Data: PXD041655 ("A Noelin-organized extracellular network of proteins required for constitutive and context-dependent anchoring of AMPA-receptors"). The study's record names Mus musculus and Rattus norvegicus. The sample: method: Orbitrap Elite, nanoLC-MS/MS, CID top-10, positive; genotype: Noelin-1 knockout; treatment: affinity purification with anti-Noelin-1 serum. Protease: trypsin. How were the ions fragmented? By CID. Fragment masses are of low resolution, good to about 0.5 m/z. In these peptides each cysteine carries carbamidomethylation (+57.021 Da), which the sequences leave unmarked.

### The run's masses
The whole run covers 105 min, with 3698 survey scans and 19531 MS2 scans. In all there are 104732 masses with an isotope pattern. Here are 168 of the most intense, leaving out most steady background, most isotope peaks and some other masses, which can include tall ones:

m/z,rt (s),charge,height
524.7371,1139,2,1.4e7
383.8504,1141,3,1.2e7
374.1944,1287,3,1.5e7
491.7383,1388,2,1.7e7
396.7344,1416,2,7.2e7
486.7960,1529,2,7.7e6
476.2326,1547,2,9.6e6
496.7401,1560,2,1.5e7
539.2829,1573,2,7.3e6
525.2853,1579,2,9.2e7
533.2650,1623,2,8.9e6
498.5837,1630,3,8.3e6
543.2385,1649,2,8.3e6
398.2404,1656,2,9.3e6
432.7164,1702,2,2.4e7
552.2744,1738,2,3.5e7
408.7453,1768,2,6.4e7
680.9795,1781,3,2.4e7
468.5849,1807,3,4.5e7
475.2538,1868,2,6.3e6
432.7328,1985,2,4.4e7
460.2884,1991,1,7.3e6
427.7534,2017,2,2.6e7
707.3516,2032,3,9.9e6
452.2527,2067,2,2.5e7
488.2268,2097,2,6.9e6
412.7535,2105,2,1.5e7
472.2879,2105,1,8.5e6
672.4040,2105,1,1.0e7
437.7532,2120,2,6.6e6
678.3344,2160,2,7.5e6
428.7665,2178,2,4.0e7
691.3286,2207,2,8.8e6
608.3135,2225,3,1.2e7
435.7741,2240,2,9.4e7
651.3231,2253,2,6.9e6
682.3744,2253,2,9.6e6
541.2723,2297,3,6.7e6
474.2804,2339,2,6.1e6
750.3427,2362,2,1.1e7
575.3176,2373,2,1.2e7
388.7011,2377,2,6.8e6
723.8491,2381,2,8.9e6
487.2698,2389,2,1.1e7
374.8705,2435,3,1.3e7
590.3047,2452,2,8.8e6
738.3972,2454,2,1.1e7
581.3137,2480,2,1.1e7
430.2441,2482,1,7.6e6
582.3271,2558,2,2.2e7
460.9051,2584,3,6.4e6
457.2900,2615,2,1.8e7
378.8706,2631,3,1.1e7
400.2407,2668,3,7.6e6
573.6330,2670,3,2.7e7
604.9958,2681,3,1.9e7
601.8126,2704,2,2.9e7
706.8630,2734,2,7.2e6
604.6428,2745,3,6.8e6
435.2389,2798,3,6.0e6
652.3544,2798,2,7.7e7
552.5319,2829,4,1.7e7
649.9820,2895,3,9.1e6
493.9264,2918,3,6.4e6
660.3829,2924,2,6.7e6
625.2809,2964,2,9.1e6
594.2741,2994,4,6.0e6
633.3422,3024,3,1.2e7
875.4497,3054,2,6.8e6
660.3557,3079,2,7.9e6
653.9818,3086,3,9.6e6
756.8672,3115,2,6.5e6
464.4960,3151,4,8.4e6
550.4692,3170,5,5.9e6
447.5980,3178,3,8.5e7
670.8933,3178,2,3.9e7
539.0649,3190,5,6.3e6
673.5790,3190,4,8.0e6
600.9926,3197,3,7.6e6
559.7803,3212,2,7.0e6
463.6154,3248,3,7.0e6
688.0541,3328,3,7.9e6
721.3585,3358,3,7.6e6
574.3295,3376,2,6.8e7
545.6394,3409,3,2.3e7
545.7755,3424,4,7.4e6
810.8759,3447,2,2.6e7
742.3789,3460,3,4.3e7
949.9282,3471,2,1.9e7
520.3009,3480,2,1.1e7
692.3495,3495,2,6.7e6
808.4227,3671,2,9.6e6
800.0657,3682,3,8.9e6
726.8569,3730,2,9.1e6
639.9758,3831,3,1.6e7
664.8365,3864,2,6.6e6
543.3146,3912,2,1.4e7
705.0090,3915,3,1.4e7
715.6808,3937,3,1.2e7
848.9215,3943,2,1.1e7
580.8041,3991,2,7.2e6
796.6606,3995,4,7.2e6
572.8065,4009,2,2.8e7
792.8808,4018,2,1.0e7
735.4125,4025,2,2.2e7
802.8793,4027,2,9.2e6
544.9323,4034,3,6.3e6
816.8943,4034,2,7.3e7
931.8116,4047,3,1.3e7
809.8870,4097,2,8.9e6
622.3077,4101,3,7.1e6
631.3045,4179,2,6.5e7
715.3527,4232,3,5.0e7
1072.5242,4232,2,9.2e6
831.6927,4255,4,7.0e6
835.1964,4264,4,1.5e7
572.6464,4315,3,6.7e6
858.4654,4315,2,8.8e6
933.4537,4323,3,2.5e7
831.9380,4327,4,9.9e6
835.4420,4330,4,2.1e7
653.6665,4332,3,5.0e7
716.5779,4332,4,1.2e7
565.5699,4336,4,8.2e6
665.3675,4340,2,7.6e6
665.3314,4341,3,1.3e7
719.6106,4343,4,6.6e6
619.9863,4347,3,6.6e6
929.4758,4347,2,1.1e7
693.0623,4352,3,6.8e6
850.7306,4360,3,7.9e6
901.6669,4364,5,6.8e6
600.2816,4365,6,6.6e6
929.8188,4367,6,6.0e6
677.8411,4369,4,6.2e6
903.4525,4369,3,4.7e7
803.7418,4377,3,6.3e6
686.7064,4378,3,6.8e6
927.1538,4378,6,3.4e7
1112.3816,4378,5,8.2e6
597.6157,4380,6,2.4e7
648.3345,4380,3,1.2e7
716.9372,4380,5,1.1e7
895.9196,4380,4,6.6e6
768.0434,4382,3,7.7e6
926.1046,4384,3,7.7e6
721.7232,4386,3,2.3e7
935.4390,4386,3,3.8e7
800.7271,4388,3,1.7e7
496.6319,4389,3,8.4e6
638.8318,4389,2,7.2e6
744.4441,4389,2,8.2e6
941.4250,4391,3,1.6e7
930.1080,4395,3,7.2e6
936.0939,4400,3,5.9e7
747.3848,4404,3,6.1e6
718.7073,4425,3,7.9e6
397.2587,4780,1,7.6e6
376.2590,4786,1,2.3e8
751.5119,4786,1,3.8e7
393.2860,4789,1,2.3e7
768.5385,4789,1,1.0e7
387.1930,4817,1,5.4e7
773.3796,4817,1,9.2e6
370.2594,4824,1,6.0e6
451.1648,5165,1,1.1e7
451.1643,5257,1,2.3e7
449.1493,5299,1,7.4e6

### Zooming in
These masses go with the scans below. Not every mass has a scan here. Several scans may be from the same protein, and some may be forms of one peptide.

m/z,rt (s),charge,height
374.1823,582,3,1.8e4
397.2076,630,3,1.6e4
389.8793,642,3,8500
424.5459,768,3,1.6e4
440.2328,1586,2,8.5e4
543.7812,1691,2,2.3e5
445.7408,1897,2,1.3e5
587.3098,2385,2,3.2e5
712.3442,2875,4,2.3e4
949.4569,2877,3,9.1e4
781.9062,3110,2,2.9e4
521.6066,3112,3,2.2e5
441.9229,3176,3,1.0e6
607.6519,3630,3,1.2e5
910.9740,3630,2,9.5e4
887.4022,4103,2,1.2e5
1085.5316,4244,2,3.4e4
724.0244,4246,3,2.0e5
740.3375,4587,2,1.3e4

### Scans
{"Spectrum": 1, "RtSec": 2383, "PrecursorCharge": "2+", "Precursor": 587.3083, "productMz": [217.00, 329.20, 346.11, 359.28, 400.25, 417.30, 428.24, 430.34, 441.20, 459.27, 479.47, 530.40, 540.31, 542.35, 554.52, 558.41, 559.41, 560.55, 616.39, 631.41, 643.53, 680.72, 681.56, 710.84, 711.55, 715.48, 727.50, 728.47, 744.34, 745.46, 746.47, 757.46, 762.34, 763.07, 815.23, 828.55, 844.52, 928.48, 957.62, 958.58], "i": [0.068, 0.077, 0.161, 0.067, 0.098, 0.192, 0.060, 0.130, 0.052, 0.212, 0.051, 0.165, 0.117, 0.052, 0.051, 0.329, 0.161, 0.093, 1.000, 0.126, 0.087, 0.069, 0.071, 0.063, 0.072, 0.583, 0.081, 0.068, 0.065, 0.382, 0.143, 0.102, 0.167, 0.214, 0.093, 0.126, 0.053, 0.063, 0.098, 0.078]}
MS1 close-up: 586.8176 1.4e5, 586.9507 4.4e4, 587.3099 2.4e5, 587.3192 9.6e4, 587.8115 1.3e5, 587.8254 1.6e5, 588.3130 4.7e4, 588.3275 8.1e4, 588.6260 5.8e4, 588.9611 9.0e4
Peak assignments: 417.30: y3 +IER | 530.40: y4 +I | 631.41: y5 +T | 745.46: y6 +N | 844.52: y7 +V | 329.20: b3 +VDN | 428.24: b4 +V | 542.35: b5 +N | 727.50: y6-H2O | 400.25: a4 or y3-NH3 | 746.47: y6 M+1
Likeliest peptide: VDNVNTIIER isolated at M+1 - 50%; VDN[+0.9840]VNTIIER - 15%; VDNVN[+0.9840]TIIER - 10%

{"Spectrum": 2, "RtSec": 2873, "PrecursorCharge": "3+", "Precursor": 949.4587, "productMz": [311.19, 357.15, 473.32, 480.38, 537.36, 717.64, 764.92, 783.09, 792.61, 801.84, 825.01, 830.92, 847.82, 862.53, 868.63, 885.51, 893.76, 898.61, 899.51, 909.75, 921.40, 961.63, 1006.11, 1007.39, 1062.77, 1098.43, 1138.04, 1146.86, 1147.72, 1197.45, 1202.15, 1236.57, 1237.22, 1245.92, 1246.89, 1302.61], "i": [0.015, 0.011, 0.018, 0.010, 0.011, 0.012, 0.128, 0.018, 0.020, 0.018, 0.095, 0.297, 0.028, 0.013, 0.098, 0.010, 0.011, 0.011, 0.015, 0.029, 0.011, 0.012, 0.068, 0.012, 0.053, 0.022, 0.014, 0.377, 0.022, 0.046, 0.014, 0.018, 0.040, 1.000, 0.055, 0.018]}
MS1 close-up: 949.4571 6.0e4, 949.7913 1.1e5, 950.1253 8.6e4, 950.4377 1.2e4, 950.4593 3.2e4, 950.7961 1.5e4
Peak assignments: 847.82: y15++ | 1006.11: y18++ +EST | 1062.77: y19++ +L | 1098.43: y20++ +A | 1146.86: y21++ +P | 764.92: y21+++ | 1197.45: y22++ +T | 1245.92: y23++ +P | 830.92: y23+++ | 868.63: y24+++ +I | 825.01: y23-H2O+++
Likeliest peptide: ENIPTPALESTESSNTTIEDEDVKAR - 99%

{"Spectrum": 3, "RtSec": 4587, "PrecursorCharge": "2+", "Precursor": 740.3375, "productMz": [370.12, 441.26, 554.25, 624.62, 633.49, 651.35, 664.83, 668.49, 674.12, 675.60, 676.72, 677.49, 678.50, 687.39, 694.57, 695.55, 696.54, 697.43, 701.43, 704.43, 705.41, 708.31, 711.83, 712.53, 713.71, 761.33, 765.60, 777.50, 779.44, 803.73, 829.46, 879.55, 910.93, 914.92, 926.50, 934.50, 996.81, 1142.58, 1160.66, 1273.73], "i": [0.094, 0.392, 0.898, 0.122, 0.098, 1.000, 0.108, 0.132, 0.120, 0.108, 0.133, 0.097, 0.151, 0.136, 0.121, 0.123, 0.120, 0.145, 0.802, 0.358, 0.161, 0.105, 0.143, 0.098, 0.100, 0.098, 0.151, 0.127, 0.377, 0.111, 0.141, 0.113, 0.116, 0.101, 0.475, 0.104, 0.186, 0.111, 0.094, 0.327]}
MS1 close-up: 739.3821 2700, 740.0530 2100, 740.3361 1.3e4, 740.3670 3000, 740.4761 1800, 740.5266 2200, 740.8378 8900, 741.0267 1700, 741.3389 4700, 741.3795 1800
Peak assignments: no ion series assigned
Likeliest peptide: no confident match

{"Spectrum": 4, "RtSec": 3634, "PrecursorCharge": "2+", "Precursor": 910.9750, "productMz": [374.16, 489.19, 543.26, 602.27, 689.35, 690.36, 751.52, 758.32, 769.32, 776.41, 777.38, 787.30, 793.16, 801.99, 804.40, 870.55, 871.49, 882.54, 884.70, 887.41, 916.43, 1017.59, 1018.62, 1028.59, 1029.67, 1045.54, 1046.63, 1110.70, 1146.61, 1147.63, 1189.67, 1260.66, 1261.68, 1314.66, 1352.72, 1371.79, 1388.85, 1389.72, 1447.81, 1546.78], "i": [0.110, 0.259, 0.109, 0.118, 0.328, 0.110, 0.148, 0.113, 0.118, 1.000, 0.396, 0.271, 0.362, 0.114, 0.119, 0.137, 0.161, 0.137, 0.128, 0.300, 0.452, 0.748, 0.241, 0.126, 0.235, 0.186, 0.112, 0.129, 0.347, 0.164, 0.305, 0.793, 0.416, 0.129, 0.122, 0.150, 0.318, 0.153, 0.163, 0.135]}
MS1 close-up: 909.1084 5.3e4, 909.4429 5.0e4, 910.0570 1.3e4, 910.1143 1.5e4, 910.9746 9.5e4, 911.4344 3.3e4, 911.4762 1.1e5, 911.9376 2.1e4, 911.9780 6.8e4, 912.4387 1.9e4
Peak assignments: 374.16: y3 +VQK | 489.19: y4 +D | 602.27: y5 +L | 689.35: y6 +S | 776.41: y7 +S | 1017.59: y9 +LQ | 1146.61: y10 +E | 1260.66: y11 +N | 1388.85: y12 +Q | 751.52: y13++ +L | 801.99: y14++ +T | 804.40: b7 | 1045.54: b9 +LQ | 1447.81: b13 | 1546.78: b14 +V | 758.32: y7-H2O | 887.41: y8-NH3 | 793.16: y14-H2O++ | 543.26: b5-H2O | 787.30: b7-NH3 | 1028.59: b9-NH3 | 1314.66: b12-H2O | 690.36: y6 M+1 | 777.38: y7 M+1 | 1018.62: y9 M+1 | 1046.63: b9 M+1 | 1147.63: y10 M+1 | 1261.68: y11 M+1 | 1389.72: y12 M+1
Likeliest peptide: FATLQNELQSSLDVQK - 99%

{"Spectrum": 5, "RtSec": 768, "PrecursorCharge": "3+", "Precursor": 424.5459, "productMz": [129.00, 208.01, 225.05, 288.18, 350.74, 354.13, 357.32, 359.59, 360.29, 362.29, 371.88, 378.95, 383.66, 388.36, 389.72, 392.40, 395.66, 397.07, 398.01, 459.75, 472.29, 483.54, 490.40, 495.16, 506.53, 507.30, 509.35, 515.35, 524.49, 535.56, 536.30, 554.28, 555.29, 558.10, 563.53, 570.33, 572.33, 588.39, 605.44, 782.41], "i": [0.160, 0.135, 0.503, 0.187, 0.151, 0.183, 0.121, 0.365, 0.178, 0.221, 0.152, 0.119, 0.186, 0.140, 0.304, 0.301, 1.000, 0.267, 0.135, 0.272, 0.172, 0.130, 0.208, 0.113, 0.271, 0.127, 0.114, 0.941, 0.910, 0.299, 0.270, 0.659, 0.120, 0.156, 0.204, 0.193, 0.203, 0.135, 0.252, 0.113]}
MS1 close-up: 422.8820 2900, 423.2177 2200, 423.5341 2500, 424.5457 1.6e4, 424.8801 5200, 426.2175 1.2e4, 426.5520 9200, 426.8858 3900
Peak assignments: 362.29: y3 +TNK | 490.40: y4 +K | 605.44: y5 +D | 359.59: y6++ +L | 459.75: y8++ +AE | 524.49: y9++ +E | 395.66: y10+++ +H | 225.05: b2 +SH | 354.13: b3 +E | 554.28: b5 +AE | 782.41: b7 +LD | 506.53: b9++ +KT | 563.53: b10++ +N | 588.39: y5-NH3 | 515.35: y9-H2O++ | 536.30: b5-H2O | 555.29: b5 M+1
Likeliest peptide: SHEAELDKTNK - 99%

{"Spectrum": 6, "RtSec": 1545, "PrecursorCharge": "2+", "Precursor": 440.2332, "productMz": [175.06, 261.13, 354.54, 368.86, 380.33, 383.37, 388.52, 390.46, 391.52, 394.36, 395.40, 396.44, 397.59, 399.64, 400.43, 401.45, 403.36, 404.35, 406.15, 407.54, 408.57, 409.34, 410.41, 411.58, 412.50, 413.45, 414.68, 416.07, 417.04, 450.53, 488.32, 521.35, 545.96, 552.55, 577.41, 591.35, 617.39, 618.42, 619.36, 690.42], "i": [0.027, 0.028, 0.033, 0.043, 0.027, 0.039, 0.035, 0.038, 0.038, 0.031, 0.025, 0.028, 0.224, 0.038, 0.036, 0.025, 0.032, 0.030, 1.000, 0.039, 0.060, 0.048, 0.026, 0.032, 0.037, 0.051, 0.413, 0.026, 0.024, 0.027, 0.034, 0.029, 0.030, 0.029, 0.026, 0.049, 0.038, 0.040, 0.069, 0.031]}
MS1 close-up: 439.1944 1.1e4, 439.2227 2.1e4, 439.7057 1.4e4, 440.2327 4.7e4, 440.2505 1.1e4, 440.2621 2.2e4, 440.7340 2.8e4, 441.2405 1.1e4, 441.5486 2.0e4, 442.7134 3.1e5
Peak assignments: no ion series assigned
Likeliest peptide: none found

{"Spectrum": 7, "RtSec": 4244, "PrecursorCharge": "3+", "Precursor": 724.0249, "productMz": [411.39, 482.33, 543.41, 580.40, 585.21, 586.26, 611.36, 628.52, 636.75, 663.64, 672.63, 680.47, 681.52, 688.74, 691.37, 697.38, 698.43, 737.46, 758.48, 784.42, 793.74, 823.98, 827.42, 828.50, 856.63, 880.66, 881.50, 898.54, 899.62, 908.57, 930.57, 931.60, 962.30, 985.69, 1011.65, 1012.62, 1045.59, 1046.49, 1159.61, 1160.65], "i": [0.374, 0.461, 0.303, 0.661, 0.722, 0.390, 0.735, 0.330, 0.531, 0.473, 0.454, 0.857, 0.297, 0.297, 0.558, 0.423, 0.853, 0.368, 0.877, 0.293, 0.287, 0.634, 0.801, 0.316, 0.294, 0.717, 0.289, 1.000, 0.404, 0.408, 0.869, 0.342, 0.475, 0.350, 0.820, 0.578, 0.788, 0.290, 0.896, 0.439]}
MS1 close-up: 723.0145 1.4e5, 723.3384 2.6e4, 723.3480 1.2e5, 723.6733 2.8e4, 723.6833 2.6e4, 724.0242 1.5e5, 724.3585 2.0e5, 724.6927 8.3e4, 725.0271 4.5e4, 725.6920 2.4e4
Peak assignments: 411.39: y3 +YTK | 482.33: y4 +A | 611.36: y5 +E | 758.48: y6 +F | 930.57: y8 +GD | 1045.59: y9 +N[+0.9840] | 1159.61: y10 +N | 580.40: y10++ | 636.75: y11++ +I | 672.63: y12++ +A | 793.74: y14++ +IE | 698.43: b6 | 827.42: b7 +E | 898.54: b8 +A | 1011.65: b9 +I | 880.66: b16++ | 962.30: b17++ +Y | 784.42: y14-H2O++ | 680.47: b6-H2O | 681.52: b6-H2O M+1 | 828.50: b7 M+1 | 899.62: b8 M+1 | 931.60: y8 M+1 | 1046.49: y9 M+1 | 1160.65: y10 M+1
Likeliest peptide: ITEQLIEAINN[+0.9840]GDFEAYTK - 95%

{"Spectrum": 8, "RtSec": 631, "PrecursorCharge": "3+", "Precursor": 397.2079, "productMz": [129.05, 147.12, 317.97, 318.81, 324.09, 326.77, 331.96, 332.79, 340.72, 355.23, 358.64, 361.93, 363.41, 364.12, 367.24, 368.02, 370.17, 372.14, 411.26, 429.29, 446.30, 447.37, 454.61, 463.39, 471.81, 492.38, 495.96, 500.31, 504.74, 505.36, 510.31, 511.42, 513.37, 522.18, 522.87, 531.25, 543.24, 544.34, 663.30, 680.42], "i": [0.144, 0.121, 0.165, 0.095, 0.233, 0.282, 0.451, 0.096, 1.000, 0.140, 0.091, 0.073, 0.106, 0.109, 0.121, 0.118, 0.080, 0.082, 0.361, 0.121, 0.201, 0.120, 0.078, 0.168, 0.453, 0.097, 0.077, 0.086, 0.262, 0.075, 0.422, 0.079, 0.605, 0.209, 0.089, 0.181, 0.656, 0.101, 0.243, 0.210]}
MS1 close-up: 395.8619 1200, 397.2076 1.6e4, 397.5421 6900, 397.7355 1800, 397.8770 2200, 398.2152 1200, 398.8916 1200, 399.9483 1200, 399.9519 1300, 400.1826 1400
Peak assignments: 147.12: y1 +K | 411.26: y3 +YT | 510.31: y4 +V | 324.09: y5++ +H | 372.14: b4 | 429.29: b5 +G | 543.24: b6 +N | 680.42: b7 +H | 340.72: b7++ | 471.81: b9++ +VY | 522.18: b10++ +T | 355.23: b4-NH3 | 513.37: b10-H2O++ | 129.05: a1 or y1-H2O | 511.42: y4 M+1 | 544.34: b6 M+1
Likeliest peptide: RGASGNHVYTK - 99%

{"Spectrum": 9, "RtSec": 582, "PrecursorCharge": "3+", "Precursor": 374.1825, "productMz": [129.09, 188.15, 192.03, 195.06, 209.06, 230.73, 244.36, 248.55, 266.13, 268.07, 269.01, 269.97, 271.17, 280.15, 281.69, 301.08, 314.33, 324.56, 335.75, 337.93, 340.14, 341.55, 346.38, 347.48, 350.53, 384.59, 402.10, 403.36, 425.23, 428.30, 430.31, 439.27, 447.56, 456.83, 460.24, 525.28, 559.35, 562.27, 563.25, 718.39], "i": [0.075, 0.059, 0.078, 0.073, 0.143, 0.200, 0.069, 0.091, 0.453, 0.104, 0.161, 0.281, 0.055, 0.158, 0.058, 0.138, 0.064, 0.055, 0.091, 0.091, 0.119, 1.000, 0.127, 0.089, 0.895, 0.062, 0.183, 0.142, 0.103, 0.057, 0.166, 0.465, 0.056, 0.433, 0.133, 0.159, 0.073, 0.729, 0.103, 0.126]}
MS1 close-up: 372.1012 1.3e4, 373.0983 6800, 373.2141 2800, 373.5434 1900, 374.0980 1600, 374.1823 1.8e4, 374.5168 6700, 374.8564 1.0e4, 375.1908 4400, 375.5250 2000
Peak assignments: 301.08: y3 +GPK | 562.27: y5 +CT | 281.69: y5++ | 718.39: y7 +GV | 428.30: y8++ +H | 456.83: y9++ +G | 525.28: y10++ +H | 350.53: y10+++ | 209.06: b2 +AH | 266.13: b3 +G | 460.24: b5 +HG | 230.73: b5++ | 559.35: b6 +V | 280.15: b6++ | 439.27: b9++ +CTG | 129.09: y1-H2O | 430.31: b9-H2O++ | 563.25: y5 M+1
Likeliest peptide: AHGHGVCTGPK - 99%

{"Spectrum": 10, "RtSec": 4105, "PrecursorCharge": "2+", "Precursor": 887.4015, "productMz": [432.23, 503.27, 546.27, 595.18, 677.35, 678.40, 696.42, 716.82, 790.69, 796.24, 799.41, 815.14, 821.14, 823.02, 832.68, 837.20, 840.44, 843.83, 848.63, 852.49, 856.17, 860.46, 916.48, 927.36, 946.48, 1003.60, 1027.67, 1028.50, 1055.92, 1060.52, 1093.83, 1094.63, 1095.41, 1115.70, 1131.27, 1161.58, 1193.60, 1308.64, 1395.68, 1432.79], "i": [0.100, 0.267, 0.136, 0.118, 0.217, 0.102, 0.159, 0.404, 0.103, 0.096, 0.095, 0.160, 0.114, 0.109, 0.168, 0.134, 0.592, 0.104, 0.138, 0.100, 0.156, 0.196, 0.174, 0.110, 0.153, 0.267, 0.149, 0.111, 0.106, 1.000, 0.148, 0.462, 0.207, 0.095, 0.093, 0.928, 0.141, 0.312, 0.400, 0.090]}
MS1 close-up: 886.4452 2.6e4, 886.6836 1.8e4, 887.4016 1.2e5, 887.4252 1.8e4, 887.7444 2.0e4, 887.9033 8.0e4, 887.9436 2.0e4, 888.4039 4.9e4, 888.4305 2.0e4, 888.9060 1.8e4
Peak assignments: 432.23: y3 +WVK | 546.27: y4 +N | 677.35: y5 +M | 840.44: y6 +Y | 1003.60: y7 +Y | 1060.52: y8 +G | 1161.58: y9 +T | 1308.64: y10 +F | 1395.68: y11 +S | 799.41: y13-H2O++ | 595.18: b6-H2O | 696.42: b7-H2O | 916.48: b9-H2O | 678.40: y5 M+1
Likeliest peptide: ASGYSFTGYYMNWVK - 50%; ASGYSFTGYFM[+15.9949]NWVK - 45%

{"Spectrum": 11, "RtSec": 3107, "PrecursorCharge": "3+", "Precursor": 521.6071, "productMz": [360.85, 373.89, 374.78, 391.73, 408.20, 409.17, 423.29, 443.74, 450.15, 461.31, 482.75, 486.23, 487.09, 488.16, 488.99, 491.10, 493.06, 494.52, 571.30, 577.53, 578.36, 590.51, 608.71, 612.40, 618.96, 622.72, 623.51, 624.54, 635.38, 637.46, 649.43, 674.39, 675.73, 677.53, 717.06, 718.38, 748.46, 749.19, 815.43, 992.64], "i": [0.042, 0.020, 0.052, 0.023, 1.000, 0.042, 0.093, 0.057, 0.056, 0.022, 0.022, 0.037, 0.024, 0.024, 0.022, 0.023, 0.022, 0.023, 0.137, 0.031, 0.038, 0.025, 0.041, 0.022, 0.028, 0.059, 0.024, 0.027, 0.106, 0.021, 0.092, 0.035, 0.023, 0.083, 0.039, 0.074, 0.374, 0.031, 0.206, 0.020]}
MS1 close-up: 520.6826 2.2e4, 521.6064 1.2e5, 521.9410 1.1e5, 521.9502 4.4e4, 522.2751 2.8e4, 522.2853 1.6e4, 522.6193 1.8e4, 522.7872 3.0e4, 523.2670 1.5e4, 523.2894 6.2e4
Peak assignments: 408.20: y3 +TCK | 571.30: y4 +Y | 718.38: y5 +F | 815.43: y6 +P | 443.74: y7++ +A | 677.53: b6 | 748.46: b7 +A | 374.78: b7++ | 423.29: b8++ +P | 992.64: b9 +F | 649.43: a6 | 409.17: y3 M+1
Likeliest peptide: VIHVEVAPFYTCK - 99%

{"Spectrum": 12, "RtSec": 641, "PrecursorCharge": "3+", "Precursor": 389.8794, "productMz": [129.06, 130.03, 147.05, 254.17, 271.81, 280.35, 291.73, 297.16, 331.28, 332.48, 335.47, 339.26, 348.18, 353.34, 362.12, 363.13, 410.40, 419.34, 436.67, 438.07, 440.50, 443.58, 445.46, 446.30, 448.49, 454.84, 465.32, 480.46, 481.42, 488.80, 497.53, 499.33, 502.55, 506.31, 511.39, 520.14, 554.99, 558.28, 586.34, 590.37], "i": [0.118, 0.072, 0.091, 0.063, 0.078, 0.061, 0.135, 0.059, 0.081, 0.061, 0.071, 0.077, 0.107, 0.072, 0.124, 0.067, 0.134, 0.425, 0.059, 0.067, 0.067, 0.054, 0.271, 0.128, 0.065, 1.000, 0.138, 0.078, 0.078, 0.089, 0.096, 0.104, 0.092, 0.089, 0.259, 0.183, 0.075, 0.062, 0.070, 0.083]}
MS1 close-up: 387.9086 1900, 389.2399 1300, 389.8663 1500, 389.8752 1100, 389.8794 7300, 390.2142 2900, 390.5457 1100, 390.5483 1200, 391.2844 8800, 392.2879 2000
Peak assignments: 147.05: y1 +K | 331.28: y3 +AL | 445.46: y4 +N | 291.73: y5++ +H | 506.31: y10++ | 254.17: b2 +RP | 499.33: b5 +SGT | 586.34: b6 +S | 362.12: b7++ +H | 419.34: b8++ +N | 454.84: b9++ +A | 511.39: b10++ +L | 497.53: y10-H2O++ | 410.40: b8-H2O++ | 502.55: b10-H2O++ | 129.06: a1 or y1-H2O
Likeliest peptide: RPSGTSHNALK - 99%

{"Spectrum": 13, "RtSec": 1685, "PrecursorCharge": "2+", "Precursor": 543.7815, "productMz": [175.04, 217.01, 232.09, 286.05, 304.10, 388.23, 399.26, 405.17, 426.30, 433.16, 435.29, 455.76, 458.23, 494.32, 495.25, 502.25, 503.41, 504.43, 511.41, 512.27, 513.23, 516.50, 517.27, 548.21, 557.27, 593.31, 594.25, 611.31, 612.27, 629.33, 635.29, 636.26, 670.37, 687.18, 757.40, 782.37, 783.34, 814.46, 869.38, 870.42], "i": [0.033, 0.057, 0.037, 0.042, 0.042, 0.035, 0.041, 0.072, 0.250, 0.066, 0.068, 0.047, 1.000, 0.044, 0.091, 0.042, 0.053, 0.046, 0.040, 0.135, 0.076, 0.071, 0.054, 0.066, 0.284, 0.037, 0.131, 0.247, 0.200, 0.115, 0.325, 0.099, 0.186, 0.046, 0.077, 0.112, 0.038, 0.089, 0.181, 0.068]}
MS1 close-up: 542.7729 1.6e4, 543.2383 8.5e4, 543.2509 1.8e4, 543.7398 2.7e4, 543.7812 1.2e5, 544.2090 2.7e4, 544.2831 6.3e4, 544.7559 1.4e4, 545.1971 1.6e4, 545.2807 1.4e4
Peak assignments: 175.04: y1 +R | 232.09: y2 +G | 458.23: y4 +PE | 557.27: y5 +V | 670.37: y6 +L | 757.40: y7 +S | 814.46: y8 +G | 629.33: b7 | 512.27: b6-H2O | 611.31: b7-H2O | 502.25: a6
Likeliest peptide: TGNGSLVPEGR - 99%

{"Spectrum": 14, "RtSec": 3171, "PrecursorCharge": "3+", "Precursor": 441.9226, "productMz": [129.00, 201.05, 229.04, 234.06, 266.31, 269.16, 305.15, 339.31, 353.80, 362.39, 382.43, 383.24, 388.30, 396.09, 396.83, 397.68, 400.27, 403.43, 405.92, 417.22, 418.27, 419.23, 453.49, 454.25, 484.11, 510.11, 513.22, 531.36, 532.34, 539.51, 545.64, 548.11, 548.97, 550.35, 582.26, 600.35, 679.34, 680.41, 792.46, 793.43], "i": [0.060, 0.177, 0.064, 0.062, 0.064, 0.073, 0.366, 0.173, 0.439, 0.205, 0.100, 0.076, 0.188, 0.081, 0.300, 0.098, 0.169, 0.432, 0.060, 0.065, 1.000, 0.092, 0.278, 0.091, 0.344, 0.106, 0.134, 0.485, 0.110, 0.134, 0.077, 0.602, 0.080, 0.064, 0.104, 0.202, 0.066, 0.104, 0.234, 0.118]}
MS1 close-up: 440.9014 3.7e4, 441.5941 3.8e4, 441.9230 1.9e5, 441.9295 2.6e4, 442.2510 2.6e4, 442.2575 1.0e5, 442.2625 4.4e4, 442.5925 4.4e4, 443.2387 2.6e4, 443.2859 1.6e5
Peak assignments: 418.27: y3 +RDK | 679.34: b5 | 400.27: y3-H2O | 396.83: y6++ or b6++ | 532.34: y4 or b4 | 792.46: y6 or b6 | 419.23: y3 M+1
Likeliest peptide: RYLVFINRDK - 80%

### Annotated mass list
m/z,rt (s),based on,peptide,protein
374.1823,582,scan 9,AHGHGVCTGPK,Jph3
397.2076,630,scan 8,RGASGNHVYTK,A2m
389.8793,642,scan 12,RPSGTSHNALK,Rimbp2
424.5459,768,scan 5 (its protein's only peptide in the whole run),SHEAELDKTNK,Arhgap26 (rests on one peptide)
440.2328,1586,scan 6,unknown,-
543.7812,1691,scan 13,TGNGSLVPEGR,Camk2g
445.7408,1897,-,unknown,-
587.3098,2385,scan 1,VDNVNTIIER isolated at M+1 (uncertain),"a variant or close relative of Sptbn1, if the peptide is right"
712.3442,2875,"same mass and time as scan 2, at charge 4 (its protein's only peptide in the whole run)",ENIPTPALESTESSNTTIEDEDVKAR,Camk2d (or a close relative) (rests on one peptide)
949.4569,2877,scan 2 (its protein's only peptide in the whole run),ENIPTPALESTESSNTTIEDEDVKAR,Camk2d (or a close relative) (rests on one peptide)
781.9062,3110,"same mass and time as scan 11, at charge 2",VIHVEVAPFYTCK,Xpr1
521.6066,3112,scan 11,VIHVEVAPFYTCK,Xpr1
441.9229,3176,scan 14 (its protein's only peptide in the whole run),RYLVFINRDK (uncertain),"Cilia- and flagella-associated protein 251 (A6J158), if the peptide is right (rests on one peptide)"
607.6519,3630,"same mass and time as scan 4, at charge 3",FATLQNELQSSLDVQK,Xpr1
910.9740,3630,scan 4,FATLQNELQSSLDVQK,Xpr1
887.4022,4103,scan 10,ASGYSFTGYYMNWVK (uncertain),"Ighv1-42, if the peptide is right"
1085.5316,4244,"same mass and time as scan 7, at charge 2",ITEQLIEAINN[+0.9840]GDFEAYTK,Camk2g
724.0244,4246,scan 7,ITEQLIEAINN[+0.9840]GDFEAYTK,Camk2g
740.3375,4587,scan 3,unknown,-

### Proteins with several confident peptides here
- Scans 4 and 11: 2 peptides of Solute carrier family 53 member 1 (Xpr1, Q9Z0U0). These scans cover residues 84-99 and 177-189 of its 695 residues.